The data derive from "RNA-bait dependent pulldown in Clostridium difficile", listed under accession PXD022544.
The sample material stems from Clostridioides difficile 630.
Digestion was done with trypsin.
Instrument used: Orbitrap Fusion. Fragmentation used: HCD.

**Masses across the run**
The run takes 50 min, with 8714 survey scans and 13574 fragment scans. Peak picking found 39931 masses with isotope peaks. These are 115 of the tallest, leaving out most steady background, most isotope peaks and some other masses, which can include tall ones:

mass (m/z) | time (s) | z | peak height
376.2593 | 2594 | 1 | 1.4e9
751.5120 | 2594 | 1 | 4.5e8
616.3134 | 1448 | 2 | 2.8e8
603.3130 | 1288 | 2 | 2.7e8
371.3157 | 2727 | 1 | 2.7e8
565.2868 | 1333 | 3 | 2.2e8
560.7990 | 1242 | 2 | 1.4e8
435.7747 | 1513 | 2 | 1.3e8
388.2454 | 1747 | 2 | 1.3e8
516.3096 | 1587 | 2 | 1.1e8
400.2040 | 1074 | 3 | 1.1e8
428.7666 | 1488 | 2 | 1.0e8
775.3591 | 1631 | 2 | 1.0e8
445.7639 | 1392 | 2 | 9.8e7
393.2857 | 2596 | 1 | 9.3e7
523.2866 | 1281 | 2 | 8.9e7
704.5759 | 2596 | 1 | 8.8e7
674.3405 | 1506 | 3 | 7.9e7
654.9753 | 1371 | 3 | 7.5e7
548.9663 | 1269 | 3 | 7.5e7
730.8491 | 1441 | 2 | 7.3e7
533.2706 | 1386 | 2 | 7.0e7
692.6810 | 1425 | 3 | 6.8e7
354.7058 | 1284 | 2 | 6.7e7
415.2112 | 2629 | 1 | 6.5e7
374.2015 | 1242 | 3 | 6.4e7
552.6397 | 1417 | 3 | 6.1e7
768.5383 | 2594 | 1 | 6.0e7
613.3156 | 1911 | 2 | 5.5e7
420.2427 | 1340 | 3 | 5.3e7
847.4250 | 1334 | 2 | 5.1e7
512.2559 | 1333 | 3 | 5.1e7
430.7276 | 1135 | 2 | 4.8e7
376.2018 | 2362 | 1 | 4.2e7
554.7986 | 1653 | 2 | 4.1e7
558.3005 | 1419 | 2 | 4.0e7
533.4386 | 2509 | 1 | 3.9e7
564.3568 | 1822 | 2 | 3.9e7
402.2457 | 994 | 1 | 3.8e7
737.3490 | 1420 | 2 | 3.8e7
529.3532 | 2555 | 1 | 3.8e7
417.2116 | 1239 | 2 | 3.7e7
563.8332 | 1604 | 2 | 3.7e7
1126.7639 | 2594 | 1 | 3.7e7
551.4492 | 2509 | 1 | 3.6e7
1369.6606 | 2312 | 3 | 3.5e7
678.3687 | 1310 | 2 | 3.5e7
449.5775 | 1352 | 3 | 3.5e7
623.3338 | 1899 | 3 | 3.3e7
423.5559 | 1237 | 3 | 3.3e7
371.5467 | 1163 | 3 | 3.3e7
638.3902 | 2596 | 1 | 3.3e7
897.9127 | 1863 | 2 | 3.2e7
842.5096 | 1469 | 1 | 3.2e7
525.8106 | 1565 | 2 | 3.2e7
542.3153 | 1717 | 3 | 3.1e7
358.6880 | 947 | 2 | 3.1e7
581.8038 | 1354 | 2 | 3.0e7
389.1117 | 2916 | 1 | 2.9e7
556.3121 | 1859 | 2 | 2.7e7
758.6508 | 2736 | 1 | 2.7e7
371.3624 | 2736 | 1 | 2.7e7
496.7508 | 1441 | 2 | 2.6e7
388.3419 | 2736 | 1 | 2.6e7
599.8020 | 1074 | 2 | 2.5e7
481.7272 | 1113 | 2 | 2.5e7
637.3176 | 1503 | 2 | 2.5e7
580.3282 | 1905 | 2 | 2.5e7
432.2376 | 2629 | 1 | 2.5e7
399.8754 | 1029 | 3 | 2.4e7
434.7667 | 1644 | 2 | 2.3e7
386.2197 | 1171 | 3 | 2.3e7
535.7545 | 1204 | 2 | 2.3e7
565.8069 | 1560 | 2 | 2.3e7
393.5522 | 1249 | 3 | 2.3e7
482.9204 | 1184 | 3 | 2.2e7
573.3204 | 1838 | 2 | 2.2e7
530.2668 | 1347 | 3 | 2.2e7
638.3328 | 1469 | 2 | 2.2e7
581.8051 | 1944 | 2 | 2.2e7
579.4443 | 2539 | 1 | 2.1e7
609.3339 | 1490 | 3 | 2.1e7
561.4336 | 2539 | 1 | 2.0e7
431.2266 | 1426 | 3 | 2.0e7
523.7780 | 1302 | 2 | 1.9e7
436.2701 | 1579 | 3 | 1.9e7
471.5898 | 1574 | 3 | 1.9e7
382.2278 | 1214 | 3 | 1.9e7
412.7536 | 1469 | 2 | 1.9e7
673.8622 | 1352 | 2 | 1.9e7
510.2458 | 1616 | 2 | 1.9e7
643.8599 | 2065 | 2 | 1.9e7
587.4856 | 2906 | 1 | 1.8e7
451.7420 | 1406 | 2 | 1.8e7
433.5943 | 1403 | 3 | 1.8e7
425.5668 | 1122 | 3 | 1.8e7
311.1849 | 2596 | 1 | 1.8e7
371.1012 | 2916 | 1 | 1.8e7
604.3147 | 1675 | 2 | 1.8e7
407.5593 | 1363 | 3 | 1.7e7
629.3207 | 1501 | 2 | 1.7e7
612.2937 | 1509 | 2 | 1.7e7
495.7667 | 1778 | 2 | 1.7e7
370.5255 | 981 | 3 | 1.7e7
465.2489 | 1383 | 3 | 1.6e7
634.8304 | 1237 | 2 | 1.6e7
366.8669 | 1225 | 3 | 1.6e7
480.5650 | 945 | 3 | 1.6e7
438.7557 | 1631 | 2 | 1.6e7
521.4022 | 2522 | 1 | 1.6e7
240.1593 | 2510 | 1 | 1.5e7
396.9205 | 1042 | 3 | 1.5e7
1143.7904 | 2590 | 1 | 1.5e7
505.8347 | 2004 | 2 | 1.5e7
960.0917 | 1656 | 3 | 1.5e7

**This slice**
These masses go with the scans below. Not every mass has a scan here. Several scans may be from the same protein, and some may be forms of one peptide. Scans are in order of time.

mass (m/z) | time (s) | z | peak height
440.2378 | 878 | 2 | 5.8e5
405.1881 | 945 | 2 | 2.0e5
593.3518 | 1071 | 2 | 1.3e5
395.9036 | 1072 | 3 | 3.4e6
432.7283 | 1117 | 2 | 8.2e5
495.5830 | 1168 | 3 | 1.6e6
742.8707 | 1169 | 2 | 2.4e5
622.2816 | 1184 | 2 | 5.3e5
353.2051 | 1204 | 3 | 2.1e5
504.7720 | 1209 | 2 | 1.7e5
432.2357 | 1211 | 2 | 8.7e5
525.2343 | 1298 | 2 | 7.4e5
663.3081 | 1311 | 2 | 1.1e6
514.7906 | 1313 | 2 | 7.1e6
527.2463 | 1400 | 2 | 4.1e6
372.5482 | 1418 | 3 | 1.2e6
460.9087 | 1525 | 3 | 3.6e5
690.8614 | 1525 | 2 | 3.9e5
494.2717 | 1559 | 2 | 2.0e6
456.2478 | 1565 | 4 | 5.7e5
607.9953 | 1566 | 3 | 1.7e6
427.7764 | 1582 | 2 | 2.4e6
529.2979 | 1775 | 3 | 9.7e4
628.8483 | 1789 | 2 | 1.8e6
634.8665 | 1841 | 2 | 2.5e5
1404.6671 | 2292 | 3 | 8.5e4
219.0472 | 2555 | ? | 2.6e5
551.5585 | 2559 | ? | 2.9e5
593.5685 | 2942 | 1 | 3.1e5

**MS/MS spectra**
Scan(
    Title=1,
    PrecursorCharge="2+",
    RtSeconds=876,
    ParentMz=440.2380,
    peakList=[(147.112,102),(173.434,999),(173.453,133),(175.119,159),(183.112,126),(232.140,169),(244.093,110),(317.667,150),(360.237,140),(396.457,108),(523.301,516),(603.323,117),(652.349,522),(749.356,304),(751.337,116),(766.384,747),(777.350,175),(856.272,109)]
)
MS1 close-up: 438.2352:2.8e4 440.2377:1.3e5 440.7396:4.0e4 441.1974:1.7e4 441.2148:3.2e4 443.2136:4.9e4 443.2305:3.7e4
Peak labels: 175.12 = y1 +R, 232.14 = y2 +G, 360.24 = y3 +K, 523.30 = y4 +Y, 652.35 = y5 +E, 766.38 = y6 +N, 317.67 = y5-18^2, 749.36 = y6-17, 244.09 = internal NE
Sequences that fit:
- INEYKGR | near certain, 99%

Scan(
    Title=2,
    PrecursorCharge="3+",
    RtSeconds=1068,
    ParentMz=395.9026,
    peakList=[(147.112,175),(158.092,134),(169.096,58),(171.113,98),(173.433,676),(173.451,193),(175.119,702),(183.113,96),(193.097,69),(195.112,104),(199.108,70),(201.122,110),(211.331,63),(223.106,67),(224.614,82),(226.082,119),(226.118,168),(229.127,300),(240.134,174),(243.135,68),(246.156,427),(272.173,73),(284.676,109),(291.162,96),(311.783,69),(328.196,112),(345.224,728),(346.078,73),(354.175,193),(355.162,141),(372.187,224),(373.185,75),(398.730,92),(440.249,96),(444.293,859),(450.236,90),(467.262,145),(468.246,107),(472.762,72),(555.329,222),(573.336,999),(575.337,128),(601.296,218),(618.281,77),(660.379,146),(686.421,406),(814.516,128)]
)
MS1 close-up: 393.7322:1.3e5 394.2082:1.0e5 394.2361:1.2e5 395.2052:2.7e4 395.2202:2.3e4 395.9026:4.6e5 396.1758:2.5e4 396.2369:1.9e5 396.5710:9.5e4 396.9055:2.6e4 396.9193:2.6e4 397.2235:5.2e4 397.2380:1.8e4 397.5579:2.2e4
Peak labels: 175.12 = y1 +R, 246.16 = y2 +A, 345.22 = y3 +V, 444.29 = y4 +V, 573.34 = y5 +E, 686.42 = y6 +I, 814.52 = y7 +K, 372.19 = b3 +KQD, 158.09 = y1-17, 229.13 = y2-17, 328.20 = y3-17, 555.33 = y5-18, 240.13 = b2-17, 354.18 = b3-18, 355.16 = b3-17, 171.11 = internal VA, 243.14 = internal IE
Sequences that fit:
- KQDKIEVVAR | near certain, 99%

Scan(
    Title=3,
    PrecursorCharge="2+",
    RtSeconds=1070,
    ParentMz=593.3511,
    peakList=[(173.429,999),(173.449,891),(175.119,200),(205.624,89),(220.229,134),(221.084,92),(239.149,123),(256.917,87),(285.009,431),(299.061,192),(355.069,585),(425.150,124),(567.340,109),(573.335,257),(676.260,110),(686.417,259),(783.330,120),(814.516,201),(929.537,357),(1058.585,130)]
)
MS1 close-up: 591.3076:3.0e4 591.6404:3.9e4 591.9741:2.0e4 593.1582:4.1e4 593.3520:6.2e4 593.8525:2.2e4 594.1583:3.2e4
Same neutral mass as scan 2, at another charge and at about the same time. Shared peaks include that scan's y1, y5, y6 and y7.
Peak labels: 175.12 = y1 +R, 573.34 = y5, 686.42 = y6 +I, 814.52 = y7 +K, 929.54 = y8 +D, 239.15 = b2-18
Sequences that fit:
- KQDKIEVVAR | near certain, 99%

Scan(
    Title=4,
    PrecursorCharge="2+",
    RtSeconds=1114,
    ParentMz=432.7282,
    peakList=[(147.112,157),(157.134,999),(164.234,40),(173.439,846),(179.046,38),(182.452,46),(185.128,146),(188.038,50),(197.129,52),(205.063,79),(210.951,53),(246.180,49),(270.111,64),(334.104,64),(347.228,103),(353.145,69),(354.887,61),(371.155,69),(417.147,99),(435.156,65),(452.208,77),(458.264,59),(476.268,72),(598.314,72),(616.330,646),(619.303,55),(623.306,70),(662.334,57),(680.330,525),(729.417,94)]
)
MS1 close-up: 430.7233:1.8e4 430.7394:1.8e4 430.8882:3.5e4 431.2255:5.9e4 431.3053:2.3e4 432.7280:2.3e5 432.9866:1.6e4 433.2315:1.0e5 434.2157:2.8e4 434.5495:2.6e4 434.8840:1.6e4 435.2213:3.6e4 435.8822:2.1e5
Peak labels: 147.11 = y1 +K, 246.18 = y2 +V, 347.23 = y3 +T, 476.27 = y4 +E, 623.31 = y5 +M[+15.9949], 680.33 = y6 +G, 185.13 = b2 +AL, 458.26 = y4-18, 616.33 = y6-64, 729.42 = y7-64, 157.13 = a2, 205.06 = internal GM[+15.9949], 334.10 = internal GM[+15.9949]E, 435.16 = internal GM[+15.9949]ET
Sequences that fit:
- ALGM[+15.9949]ETVK | near certain, 99%

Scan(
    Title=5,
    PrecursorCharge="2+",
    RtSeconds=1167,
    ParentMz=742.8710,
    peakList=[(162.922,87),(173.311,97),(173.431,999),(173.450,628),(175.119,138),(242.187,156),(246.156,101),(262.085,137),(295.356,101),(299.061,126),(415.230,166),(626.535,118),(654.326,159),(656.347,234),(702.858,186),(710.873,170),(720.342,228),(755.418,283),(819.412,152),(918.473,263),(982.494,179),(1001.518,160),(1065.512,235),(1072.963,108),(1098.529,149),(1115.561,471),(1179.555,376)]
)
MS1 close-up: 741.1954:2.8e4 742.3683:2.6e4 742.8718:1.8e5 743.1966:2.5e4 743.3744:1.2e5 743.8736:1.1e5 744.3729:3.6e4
Peak labels: 175.12 = y1 +R, 246.16 = y2 +A, 720.34 = y6, 819.41 = y7 +V, 242.19 = b2 +LK, 656.35 = y6-64, 755.42 = y7-64, 918.47 = y8-64, 1065.51 = y9-64, 1179.56 = y10-64, 710.87 = parent-64^2
Sequences that fit:
- LKNM[+15.9949]YVNM[+15.9949]NVAR | near certain, 99%

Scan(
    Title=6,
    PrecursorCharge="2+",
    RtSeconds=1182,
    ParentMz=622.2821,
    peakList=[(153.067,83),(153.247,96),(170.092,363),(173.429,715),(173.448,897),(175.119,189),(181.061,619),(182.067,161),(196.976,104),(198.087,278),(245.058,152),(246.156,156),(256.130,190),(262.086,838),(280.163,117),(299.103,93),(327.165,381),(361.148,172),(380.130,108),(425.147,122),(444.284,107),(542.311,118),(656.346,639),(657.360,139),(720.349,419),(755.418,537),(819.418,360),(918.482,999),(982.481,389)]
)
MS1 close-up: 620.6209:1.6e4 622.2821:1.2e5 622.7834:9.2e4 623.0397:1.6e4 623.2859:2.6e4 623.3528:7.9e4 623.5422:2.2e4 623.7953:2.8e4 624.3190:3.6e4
Against scan 5, this peptide measures about 241.18 Da lighter. The peaks in common include that scan's y1, y2, y6 and y7.
Peak labels: 175.12 = y1 +R, 246.16 = y2 +A, 720.35 = y6, 819.42 = y7 +V, 982.48 = y8 +Y, 262.09 = b2 +NM[+15.9949], 425.15 = b3 +Y, 656.35 = y6-64, 755.42 = y7-64, 918.48 = y8-64, 198.09 = b2-64, 245.06 = b2-17, 361.15 = b3-64
Sequences that fit:
- NM[+15.9949]YVNM[+15.9949]NVAR | near certain, 99%

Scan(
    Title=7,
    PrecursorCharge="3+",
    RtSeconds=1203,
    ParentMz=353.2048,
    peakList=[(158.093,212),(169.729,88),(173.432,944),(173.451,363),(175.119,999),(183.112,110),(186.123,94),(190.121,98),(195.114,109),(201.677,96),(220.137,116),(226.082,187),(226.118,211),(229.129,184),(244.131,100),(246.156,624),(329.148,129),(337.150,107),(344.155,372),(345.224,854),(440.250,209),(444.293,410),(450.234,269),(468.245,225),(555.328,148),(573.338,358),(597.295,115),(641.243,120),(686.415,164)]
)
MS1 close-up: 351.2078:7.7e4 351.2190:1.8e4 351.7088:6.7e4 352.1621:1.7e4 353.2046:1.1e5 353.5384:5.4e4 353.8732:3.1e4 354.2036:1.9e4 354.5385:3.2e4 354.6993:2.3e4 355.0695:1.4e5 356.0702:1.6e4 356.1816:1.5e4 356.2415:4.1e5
Against scan 2, the neutral mass is about 128.09 Da lighter. Shared peaks include scan 2's y1, y2, y3, y4, y5 and y6.
Peak labels: 175.12 = y1 +R, 246.16 = y2 +A, 345.22 = y3 +V, 444.29 = y4 +V, 573.34 = y5 +E, 686.42 = y6 +I, 158.09 = y1-17, 229.13 = y2-17, 555.33 = y5-18, 226.08 = b2-18, 468.25 = b4-17, 244.13 = internal DK
Sequences that fit:
- QDKIEVVAR | near certain, 99%

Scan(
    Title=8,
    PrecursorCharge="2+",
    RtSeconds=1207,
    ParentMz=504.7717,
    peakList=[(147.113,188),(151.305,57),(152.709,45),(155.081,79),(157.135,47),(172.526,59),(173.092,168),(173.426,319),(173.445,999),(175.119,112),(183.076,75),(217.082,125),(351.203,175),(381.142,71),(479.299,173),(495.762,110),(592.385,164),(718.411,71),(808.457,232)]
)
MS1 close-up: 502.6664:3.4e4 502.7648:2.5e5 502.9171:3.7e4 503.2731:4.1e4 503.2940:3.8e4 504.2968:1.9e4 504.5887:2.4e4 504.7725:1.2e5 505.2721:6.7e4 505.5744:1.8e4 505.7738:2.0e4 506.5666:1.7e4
Peak labels: 147.11 = y1 +K, 351.20 = y3 +GF, 479.30 = y4 +K, 592.39 = y5 +I, 808.46 = y7 +SE, 183.08 = b2-18, 173.09 = a2, 495.76 = parent-18^2
Sequences that fit:
- EASEIKGFK | near certain, 98%

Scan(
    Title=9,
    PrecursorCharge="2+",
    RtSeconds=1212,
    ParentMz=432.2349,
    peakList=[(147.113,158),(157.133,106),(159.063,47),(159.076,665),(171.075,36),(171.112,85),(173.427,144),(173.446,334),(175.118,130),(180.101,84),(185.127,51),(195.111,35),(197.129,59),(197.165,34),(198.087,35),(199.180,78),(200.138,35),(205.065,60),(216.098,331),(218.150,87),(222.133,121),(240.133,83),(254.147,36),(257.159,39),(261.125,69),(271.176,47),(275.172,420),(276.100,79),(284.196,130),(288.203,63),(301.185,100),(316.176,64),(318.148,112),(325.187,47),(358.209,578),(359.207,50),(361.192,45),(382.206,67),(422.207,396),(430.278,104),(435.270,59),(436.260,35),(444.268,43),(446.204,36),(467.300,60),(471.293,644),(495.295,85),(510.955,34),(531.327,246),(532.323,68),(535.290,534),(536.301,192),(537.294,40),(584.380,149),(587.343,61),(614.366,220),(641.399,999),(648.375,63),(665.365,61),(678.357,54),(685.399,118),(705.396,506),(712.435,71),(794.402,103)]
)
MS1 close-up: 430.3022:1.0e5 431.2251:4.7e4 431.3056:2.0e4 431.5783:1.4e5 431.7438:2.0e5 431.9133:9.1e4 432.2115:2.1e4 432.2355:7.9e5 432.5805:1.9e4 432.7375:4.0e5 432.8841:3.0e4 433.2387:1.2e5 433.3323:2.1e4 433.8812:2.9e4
Peak labels: 147.11 = y1 +K, 218.15 = y2 +A, 275.17 = y3 +G, 422.21 = y4 +M[+15.9949], 535.29 = y5 +I, 648.38 = y6 +I, 705.40 = y7 +G, 159.08 = b2 +SA, 216.10 = b3 +G, 200.14 = y2-18, 257.16 = y3-18, 358.21 = y4-64, 471.29 = y5-64, 584.38 = y6-64, 316.18 = y6-17^2, 641.40 = y7-64, 712.44 = y8-64, 198.09 = b3-18, 276.10 = internal M[+15.9949]GA, 284.20 = internal GII, 318.15 = internal IM[+15.9949]G
Sequences that fit:
- SAGIIM[+15.9949]GAK | near certain, 99%

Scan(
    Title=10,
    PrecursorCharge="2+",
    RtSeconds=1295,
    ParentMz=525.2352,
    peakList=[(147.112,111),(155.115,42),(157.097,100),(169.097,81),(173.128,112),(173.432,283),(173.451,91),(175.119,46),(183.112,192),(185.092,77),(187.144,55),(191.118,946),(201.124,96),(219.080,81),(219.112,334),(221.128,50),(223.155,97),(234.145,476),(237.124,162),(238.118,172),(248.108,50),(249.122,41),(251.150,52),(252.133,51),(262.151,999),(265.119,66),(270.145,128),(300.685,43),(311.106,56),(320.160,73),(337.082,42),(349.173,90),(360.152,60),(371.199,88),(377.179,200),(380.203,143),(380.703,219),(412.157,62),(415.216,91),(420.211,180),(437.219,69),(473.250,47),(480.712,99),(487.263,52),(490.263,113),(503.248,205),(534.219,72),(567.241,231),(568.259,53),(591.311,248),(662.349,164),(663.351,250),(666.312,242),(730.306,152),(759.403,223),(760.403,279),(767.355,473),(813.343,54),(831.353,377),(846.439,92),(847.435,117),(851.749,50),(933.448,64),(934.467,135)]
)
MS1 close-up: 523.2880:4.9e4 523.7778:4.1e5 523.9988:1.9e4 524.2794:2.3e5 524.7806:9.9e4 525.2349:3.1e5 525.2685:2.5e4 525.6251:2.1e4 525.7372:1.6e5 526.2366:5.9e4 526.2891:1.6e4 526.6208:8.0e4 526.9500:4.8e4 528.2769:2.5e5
Peak labels: 147.11 = y1 +K, 234.15 = y2 +S, 349.17 = y3 +D, 420.21 = y4 +A, 567.24 = y5 +M[+15.9949], 730.31 = y6 +Y, 831.35 = y7 +T, 219.11 = b2 +AF, 320.16 = b3 +T, 503.25 = y5-64, 666.31 = y6-64, 767.36 = y7-64, 813.34 = y7-18, 480.71 = y8-18^2, 191.12 = a2
Sequences that fit:
- AFTYM[+15.9949]ADSK | near certain, 99%

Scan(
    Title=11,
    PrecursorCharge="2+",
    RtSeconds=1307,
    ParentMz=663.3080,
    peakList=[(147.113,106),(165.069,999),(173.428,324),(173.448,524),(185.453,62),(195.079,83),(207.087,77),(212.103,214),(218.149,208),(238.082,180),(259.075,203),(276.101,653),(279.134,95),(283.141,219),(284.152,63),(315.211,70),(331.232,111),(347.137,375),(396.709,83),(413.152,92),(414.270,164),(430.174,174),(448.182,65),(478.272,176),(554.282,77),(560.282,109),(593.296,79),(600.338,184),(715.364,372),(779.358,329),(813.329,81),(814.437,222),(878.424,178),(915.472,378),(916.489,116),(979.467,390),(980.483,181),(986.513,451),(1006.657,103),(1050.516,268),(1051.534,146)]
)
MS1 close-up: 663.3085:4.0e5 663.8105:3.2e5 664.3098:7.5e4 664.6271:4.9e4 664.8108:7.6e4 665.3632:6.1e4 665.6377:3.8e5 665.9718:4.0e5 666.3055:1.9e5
Peak labels: 147.11 = y1 +K, 218.15 = y2 +A, 331.23 = y3 +L, 478.27 = y4 +M[+15.9949], 593.30 = y5 +D, 779.36 = y7 +DA, 878.42 = y8 +V, 979.47 = y9 +T, 1050.52 = y10 +A, 276.10 = b2 +M[+15.9949]Q, 347.14 = b3 +A, 448.18 = b4 +T, 414.27 = y4-64, 600.34 = y6-64, 715.36 = y7-64, 915.47 = y9-64, 986.51 = y10-64, 212.10 = b2-64, 259.08 = b2-17, 283.14 = b3-64, 430.17 = b4-18
Sequences that fit:
- M[+15.9949]QATVDADM[+15.9949]LAK | near certain, 99%

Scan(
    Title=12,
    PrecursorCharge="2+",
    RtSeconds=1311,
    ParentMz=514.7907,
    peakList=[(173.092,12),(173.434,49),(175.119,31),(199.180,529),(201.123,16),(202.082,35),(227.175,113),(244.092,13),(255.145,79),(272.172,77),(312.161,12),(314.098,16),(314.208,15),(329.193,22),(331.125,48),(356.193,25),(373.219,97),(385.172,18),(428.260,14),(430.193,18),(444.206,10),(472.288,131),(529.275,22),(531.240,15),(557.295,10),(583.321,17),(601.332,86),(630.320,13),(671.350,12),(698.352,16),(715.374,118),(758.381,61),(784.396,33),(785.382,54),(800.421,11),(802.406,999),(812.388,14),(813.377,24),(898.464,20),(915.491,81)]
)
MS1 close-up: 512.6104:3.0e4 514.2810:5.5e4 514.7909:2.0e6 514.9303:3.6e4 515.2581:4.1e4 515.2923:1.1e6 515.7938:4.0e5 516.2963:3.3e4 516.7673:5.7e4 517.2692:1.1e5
Peak labels: 175.12 = y1 +R, 272.17 = y2 +P, 373.22 = y3 +T, 472.29 = y4 +V, 601.33 = y5 +E, 715.37 = y6 +N, 802.41 = y7 +S, 915.49 = y8 +I, 227.18 = b2 +LI, 314.21 = b3 +S, 557.30 = b5 +NE, 255.15 = y2-17, 356.19 = y3-17, 583.32 = y5-18, 698.35 = y6-17, 784.40 = y7-18, 785.38 = y7-17, 898.46 = y8-17, 199.18 = a2, 201.12 = internal IS, 202.08 = internal SN, 244.09 = internal NE, 331.13 = internal SNE, 430.19 = internal SNEV, 444.21 = internal ISNE
Sequences that fit:
- LISNEVTPR | near certain, 99%

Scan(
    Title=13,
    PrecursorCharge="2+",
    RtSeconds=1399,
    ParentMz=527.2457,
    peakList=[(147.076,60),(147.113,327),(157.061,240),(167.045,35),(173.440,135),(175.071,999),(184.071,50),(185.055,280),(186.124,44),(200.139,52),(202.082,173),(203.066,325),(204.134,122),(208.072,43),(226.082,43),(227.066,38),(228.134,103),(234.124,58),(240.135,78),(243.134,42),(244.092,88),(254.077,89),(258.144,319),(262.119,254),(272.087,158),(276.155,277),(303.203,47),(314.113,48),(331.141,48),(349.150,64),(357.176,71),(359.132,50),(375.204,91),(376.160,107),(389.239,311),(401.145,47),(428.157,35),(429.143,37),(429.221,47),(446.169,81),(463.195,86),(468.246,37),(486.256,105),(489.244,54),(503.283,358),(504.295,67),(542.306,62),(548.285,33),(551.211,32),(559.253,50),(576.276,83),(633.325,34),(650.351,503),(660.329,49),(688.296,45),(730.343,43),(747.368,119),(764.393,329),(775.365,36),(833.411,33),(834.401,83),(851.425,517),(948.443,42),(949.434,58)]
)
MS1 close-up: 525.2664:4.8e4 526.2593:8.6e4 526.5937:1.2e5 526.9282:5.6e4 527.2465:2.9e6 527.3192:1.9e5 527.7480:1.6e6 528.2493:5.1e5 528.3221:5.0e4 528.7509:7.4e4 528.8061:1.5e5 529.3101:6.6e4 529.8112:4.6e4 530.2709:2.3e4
Peak labels: 147.11 = y1 +K, 276.16 = y2 +E, 389.24 = y3 +L, 503.28 = y4 +N, 650.35 = y5 +F, 764.39 = y6 +N, 851.43 = y7 +S, 203.07 = b2 +DS, 551.21 = b5 +SNF, 258.14 = y2-18, 486.26 = y4-17, 633.33 = y5-17, 747.37 = y6-17, 833.41 = y7-18, 834.40 = y7-17, 185.06 = b2-18, 272.09 = b3-18, 175.07 = a2, 184.07 = internal SN-18, 200.14 = internal NL-28, 202.08 = internal SN, 228.13 = internal NL, 234.12 = internal NF-28, 243.13 = internal LE, 262.12 = internal NF, 331.14 = internal SNF-18, 349.15 = internal SNF, 357.18 = internal NLE, 375.20 = internal FNL, 376.16 = internal NFN, 463.20 = internal SNFN, 489.24 = internal NFNL
Sequences that fit:
- DSSNFNLEK | near certain, 99%

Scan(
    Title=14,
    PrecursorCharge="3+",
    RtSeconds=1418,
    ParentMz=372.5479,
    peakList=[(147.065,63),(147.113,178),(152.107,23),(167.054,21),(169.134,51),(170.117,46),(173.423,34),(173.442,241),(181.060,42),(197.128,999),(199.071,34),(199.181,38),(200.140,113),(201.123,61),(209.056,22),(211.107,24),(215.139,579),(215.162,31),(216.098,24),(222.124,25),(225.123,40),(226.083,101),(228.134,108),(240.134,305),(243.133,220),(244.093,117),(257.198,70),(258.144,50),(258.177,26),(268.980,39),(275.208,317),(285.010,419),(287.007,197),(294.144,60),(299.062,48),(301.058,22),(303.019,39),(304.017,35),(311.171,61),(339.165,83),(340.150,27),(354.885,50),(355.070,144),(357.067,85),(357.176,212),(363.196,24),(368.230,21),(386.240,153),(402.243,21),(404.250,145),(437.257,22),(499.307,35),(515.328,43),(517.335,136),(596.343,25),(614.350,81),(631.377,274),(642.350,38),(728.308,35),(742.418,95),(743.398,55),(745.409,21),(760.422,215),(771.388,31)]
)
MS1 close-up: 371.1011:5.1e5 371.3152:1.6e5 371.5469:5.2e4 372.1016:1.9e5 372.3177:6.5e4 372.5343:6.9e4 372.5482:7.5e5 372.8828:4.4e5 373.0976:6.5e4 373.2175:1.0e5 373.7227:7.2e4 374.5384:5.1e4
Peak labels: 147.11 = y1 +K, 275.21 = y2 +K, 404.25 = y3 +E, 517.34 = y4 +L, 631.38 = y5 +N, 760.42 = y6 +E, 437.26 = y7^2 +L, 243.13 = b2 +EI, 257.20 = y2-18, 386.24 = y3-18, 614.35 = y5-17, 743.40 = y6-17, 225.12 = b2-18, 215.14 = a2, 339.17 = internal LEN-18, 357.18 = internal LEN
Sequences that fit:
- EILENLEKK | near certain, 99%

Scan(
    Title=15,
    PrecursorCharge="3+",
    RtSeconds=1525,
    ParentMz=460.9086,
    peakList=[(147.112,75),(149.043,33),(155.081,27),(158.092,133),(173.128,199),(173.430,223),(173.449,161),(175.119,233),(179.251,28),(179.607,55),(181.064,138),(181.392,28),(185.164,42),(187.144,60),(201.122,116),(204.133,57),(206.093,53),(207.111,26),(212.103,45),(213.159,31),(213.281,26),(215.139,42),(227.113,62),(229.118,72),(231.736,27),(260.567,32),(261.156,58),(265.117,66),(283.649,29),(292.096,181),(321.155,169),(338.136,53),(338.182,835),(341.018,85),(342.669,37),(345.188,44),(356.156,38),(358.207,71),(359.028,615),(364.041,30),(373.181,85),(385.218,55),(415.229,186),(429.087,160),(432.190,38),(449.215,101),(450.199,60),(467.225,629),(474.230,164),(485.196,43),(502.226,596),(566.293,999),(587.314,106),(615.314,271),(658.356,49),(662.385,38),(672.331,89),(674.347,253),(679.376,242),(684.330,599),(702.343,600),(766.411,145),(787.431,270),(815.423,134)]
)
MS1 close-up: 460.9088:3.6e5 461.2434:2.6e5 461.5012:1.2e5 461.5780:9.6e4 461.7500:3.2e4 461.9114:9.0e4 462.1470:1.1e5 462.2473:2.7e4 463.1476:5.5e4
Peak labels: 175.12 = y1 +R, 338.18 = y2 +Y, 467.23 = y3 +E, 566.29 = y4 +V, 283.65 = y4^2, 679.38 = y5 +I, 766.41 = y6 +S, 373.18 = b3 +SRE, 502.23 = b4 +E, 615.31 = b5 +L, 702.34 = b6 +S, 815.42 = b7 +I, 158.09 = y1-17, 321.16 = y2-17, 449.22 = y3-18, 450.20 = y3-17, 227.11 = b2-17, 356.16 = b3-17, 485.20 = b4-17, 684.33 = b6-18, 342.67 = b6-18^2, 345.19 = a3, 474.23 = a4, 587.31 = a5, 674.35 = a6, 787.43 = a7, 173.13 = internal LS-28, 185.16 = internal IV-28, 201.12 = internal LS, 213.16 = internal IV, 229.12 = internal VE
Sequences that fit:
- SREELSIVEYR | near certain, 99%

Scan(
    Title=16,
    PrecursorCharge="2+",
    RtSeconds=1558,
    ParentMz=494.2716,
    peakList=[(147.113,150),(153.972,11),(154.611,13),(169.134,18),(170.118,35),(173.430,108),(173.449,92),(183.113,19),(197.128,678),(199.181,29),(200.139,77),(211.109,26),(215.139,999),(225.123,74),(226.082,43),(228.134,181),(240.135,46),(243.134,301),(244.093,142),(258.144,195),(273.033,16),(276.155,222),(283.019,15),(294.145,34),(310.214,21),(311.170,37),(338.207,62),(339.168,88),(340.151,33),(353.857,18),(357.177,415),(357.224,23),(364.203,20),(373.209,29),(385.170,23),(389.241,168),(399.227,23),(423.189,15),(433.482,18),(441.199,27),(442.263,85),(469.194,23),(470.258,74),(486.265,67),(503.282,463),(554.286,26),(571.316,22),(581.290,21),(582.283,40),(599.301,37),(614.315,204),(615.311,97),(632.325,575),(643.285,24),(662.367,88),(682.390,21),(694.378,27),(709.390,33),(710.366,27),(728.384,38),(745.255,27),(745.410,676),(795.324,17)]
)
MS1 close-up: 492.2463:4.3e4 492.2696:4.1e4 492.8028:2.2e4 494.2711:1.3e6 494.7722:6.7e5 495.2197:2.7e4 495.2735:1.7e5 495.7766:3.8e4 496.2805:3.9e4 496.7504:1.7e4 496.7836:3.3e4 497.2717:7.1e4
Relative to scan 14, this peptide measures about 128.09 Da lighter. Recurring here: that scan's b2 and y1. Shifted by that mass, divided by the ion's charge: that scan's y3 to 276.16 (y2 here), y4 to 389.24 (y3 here), y5 to 503.28 (y4 here), y6 to 632.33 (y5 here), y7^2 to 373.21 (y6^2 here).
Peak labels: 147.11 = y1 +K, 276.16 = y2 +E, 389.24 = y3 +L, 503.28 = y4 +N, 632.33 = y5 +E, 745.41 = y6 +L, 373.21 = y6^2, 243.13 = b2 +EI, 599.30 = b5 +LEN, 258.14 = y2-18, 614.32 = y5-18, 728.38 = y6-17, 364.20 = y6-18^2, 225.12 = b2-18, 338.21 = b3-18, 581.29 = b5-18, 582.28 = b5-17, 694.38 = b6-18, 215.14 = a2, 200.14 = internal NL-28, 226.08 = internal EN-18, 228.13 = internal NL, 244.09 = internal EN, 339.17 = internal LEN-18, 357.18 = internal LEN, 470.26 = internal ILEN
Sequences that fit:
- EILENLEK | near certain, 99%

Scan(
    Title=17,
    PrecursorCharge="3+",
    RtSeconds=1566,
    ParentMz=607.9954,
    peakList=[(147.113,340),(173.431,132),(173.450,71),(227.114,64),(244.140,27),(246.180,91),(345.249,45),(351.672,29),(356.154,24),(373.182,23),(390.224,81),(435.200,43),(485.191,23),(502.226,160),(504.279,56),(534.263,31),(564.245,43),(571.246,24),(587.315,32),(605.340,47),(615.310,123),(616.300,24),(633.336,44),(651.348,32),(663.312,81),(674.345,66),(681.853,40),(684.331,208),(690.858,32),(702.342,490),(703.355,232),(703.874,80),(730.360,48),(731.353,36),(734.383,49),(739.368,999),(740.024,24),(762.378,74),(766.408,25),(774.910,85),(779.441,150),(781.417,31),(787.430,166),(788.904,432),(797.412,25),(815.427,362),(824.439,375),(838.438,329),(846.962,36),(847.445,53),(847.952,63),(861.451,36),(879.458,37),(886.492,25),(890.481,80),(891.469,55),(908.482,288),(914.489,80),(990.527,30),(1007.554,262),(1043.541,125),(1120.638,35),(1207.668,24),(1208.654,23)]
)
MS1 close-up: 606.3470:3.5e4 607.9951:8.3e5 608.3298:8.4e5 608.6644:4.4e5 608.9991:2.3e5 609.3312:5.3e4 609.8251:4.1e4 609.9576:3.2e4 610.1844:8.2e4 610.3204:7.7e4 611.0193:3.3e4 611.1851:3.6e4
Compared with scan 15, the neutral mass is about 441.26 Da heavier. Recurring here: that scan's b3, b4, b5, b6 and b7. Shifted by that mass, divided by the ion's charge: that scan's y2 to 779.44 (y6 here), y3 to 908.48 (y7 here), y4 to 1007.55 (y8 here), y4^2 to 504.28 (y8^2 here), y5 to 1120.64 (y9 here).
Peak labels: 147.11 = y1 +K, 246.18 = y2 +V, 345.25 = y3 +V, 779.44 = y6 +YRD, 390.22 = y6^2, 908.48 = y7 +E, 1007.55 = y8 +V, 504.28 = y8^2, 1120.64 = y9 +I, 1207.67 = y10 +S, 244.14 = b2 +SR, 373.18 = b3 +E, 502.23 = b4 +E, 615.31 = b5 +L, 702.34 = b6 +S, 351.67 = b6^2, 815.43 = b7 +I, 914.49 = b8 +V, 1043.54 = b9 +E, 681.85 = b11^2 +YR, 739.37 = b12^2 +D, 788.90 = b13^2 +V, 838.44 = b14^2 +V, 890.48 = y7-18, 990.53 = y8-17, 227.11 = b2-17, 356.15 = b3-17, 684.33 = b6-18, 797.41 = b7-18, 730.36 = b12-18^2, 587.32 = a5, 674.35 = a6, 787.43 = a7, 435.20 = internal YRD, 534.26 = internal YRDV, 564.25 = internal EYRD
Sequences that fit:
- SREELSIVEYRDVVK | near certain, 99%

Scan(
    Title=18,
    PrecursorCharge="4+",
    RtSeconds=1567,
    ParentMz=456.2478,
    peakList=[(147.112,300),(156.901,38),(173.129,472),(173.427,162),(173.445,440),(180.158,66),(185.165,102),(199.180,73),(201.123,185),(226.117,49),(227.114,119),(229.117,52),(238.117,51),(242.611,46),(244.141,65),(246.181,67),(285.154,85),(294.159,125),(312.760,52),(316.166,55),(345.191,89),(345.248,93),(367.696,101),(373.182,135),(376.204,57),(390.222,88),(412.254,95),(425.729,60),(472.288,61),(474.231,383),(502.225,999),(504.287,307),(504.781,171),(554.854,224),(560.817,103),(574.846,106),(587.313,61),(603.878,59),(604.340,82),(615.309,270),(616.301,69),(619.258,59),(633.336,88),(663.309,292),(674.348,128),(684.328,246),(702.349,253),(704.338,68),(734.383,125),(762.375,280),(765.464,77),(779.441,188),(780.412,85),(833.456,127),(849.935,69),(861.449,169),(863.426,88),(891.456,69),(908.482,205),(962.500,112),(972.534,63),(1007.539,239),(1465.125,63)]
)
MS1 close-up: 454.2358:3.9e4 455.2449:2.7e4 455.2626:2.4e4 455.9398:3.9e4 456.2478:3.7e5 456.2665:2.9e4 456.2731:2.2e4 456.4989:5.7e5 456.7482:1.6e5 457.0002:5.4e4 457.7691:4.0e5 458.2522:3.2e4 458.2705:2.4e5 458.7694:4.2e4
The same neutral mass as scan 17, in a different charge state and at about the same time. Shared peaks include that scan's y1, y2, y3, y6, y6^2, y7, y8 and y8^2.
Peak labels: 147.11 = y1 +K, 246.18 = y2 +V, 345.25 = y3 +V, 173.13 = y3^2, 779.44 = y6 +YRD, 390.22 = y6^2, 908.48 = y7 +E, 1007.54 = y8 +V, 504.29 = y8^2, 560.82 = y9^2 +I, 604.34 = y10^2 +S, 244.14 = b2 +SR, 373.18 = b3 +E, 502.23 = b4 +E, 615.31 = b5 +L, 702.35 = b6 +S, 891.46 = y7-17, 227.11 = b2-17, 242.61 = b4-18^2, 684.33 = b6-18, 345.19 = a3, 474.23 = a4, 587.31 = a5, 674.35 = a6, 201.12 = internal LS, 229.12 = internal VE
Sequences that fit:
- SREELSIVEYRDVVK | near certain, 99%

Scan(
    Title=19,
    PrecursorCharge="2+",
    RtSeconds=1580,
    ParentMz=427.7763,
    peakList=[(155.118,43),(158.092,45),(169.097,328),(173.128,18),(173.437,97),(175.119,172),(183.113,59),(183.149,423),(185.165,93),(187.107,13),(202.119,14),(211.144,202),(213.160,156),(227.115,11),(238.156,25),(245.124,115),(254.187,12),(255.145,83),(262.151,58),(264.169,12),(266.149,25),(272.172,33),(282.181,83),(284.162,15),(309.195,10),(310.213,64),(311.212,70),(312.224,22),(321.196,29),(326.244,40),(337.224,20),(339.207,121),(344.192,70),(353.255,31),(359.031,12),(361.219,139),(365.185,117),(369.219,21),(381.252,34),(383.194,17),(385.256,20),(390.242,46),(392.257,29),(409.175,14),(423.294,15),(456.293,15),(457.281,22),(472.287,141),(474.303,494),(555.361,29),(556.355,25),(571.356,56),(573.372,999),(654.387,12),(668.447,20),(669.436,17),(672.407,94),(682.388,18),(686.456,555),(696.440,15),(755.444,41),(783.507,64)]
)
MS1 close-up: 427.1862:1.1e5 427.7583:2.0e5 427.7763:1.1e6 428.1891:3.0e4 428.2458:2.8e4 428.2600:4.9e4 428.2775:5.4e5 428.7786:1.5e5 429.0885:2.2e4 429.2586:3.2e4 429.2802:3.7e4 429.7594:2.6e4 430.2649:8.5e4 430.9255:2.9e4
Peak labels: 175.12 = y1 +R, 262.15 = y2 +S, 361.22 = y3 +V, 474.30 = y4 +L, 573.37 = y5 +V, 686.46 = y6 +I, 783.51 = y7 +P, 392.26 = y7^2, 169.10 = b2 +AP, 282.18 = b3 +I, 381.25 = b4 +V, 158.09 = y1-17, 245.12 = y2-17, 344.19 = y3-17, 456.29 = y4-18, 457.28 = y4-17, 555.36 = y5-18, 668.45 = y6-18, 669.44 = y6-17, 264.17 = b3-18, 254.19 = a3, 353.26 = a4, 183.15 = internal PI-28, 185.17 = internal IV-28, 187.11 = internal VS, 211.14 = internal PI, 213.16 = internal IV, 310.21 = internal PIV, 326.24 = internal IVL, 423.29 = internal PIVL
Sequences that fit:
- APIVLVSR | near certain, 99%

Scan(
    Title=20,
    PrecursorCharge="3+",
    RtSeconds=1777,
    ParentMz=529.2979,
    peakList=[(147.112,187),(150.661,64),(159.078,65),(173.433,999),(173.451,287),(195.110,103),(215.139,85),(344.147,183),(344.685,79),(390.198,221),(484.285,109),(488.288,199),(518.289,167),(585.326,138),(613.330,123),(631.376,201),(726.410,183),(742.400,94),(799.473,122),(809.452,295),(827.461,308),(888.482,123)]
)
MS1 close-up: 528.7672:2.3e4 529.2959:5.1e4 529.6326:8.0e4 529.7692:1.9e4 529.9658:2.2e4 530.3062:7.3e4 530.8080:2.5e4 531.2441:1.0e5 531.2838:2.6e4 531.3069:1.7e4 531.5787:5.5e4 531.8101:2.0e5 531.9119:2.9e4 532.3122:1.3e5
Peak labels: 147.11 = y1 +K, 390.20 = y4 +GGE, 518.29 = y5 +K, 631.38 = y6 +L, 888.48 = y8 +EQ, 585.33 = b5, 827.46 = b7 +LE, 742.40 = y7-17, 809.45 = b7-18, 344.15 = internal LDD
Sequences that fit:
- KLDDILEQLKGGEK | near certain, 99%

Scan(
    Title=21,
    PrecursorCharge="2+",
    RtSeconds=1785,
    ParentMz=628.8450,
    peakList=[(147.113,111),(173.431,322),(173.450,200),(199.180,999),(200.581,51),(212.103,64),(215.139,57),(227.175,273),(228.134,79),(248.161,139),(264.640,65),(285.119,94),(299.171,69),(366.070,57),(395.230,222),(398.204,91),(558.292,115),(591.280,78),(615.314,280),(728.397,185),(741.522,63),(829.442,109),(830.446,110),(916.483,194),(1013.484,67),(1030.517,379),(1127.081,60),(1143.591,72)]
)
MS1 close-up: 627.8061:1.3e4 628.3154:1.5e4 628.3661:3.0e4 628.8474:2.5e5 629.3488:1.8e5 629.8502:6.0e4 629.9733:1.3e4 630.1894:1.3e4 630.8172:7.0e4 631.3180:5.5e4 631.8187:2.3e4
Peak labels: 147.11 = y1 +K, 248.16 = y2 +T, 395.23 = y3 +F, 558.29 = y4 +Y, 615.31 = y5 +G, 728.40 = y6 +L, 829.44 = y7 +T, 916.48 = y8 +S, 1030.52 = y9 +N, 1143.59 = y10 +I, 227.18 = b2 +II, 1013.48 = y9-17, 199.18 = a2, 215.14 = internal TL, 228.13 = internal IN, 830.45 = y7+i
Sequences that fit:
- IINSTLGYFTK | very likely, 90%

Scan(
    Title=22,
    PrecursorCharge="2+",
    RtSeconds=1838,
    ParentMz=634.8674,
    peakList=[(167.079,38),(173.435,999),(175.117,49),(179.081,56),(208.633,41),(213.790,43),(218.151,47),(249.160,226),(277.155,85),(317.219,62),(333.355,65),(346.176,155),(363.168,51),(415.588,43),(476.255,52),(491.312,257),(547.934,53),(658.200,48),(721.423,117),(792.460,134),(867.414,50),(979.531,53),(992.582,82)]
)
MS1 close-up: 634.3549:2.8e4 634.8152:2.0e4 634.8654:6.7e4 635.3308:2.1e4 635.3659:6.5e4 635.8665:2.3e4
Peak labels: 218.15 = y2 +AK, 317.22 = y3 +V, 721.42 = y7, 792.46 = y8 +A, 992.58 = y10 +SI, 277.16 = b2 +LY, 346.18 = b3-18, 249.16 = a2, 363.17 = internal AYGA
Sequences that fit:
- LYSIAYGAIVAK | very likely, 90%

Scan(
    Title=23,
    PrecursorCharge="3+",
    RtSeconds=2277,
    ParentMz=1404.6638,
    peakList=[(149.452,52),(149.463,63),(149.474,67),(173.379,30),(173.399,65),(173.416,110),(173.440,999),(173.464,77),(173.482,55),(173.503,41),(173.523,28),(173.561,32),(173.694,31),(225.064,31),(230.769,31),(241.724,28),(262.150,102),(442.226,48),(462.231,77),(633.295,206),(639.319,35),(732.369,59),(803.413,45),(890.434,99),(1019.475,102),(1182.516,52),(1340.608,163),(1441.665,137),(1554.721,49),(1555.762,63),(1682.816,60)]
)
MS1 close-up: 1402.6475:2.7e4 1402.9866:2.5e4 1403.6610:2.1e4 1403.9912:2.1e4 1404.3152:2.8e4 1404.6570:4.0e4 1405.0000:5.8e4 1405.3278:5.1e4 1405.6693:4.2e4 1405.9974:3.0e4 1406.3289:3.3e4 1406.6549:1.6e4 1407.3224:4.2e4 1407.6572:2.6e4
Peak labels: no assignments
Sequences that fit: no peptide assigned

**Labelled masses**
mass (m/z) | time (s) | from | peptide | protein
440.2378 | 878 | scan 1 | INEYKGR | Fic family protein (Q18C64)
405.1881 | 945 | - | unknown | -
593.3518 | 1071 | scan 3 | KQDKIEVVAR | Fic family protein (Q18C64)
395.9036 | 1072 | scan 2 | KQDKIEVVAR | Fic family protein (Q18C64)
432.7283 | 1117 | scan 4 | ALGM[+15.9949]ETVK | ptb1
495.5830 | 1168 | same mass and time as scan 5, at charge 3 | LKNM[+15.9949]YVNM[+15.9949]NVAR | Fic family protein (Q18C64)
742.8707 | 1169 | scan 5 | LKNM[+15.9949]YVNM[+15.9949]NVAR | Fic family protein (Q18C64)
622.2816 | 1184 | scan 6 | NM[+15.9949]YVNM[+15.9949]NVAR | Fic family protein (Q18C64)
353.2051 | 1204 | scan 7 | QDKIEVVAR | Fic family protein (Q18C64)
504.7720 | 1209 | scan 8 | EASEIKGFK | ptb1
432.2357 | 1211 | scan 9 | SAGIIM[+15.9949]GAK | ptb1
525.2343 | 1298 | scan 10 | AFTYM[+15.9949]ADSK | ptb1
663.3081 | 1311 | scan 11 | M[+15.9949]QATVDADM[+15.9949]LAK | ptb1
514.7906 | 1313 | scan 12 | LISNEVTPR | Fic family protein (Q18C64)
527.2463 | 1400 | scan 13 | DSSNFNLEK | Fic family protein (Q18C64)
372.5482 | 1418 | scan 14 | EILENLEKK | Fic family protein (Q18C64)
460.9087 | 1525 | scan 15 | SREELSIVEYR | Fic family protein (Q18C64)
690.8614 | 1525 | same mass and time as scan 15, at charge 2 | SREELSIVEYR | Fic family protein (Q18C64)
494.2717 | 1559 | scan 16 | EILENLEK | Fic family protein (Q18C64)
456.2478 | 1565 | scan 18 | SREELSIVEYRDVVK | Fic family protein (Q18C64)
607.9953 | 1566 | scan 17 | SREELSIVEYRDVVK | Fic family protein (Q18C64)
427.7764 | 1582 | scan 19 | APIVLVSR | ptb1
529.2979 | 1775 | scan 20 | KLDDILEQLKGGEK | ptb1
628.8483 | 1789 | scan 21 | IINSTLGYFTK | Fic family protein (Q18C64)
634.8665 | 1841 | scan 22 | LYSIAYGAIVAK | ptb1
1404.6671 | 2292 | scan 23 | unknown | -
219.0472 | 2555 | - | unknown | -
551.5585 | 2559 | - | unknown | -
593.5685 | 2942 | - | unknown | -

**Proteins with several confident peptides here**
- Scans 1, 2, 3, 5, 6, 7, 12, 13, 14, 15, 16, 17, 18 and 21: 12 peptides of Fic family protein (CD630_15420, Q18C64). These scans cover residues 9-20, 25-31, 41-49, 65-97, 293-303 and 327-336 of its 346 residues.
- Scans 4, 8, 9, 10, 11, 19, 20 and 22: 8 peptides of Phosphate butyryltransferase (Phosphotransbutyrylase) (ptb1, Q189Q9). These scans cover residues 4-17, 166-173, 187-198, 224-232, 256-281 and 289-300 of its 303 residues.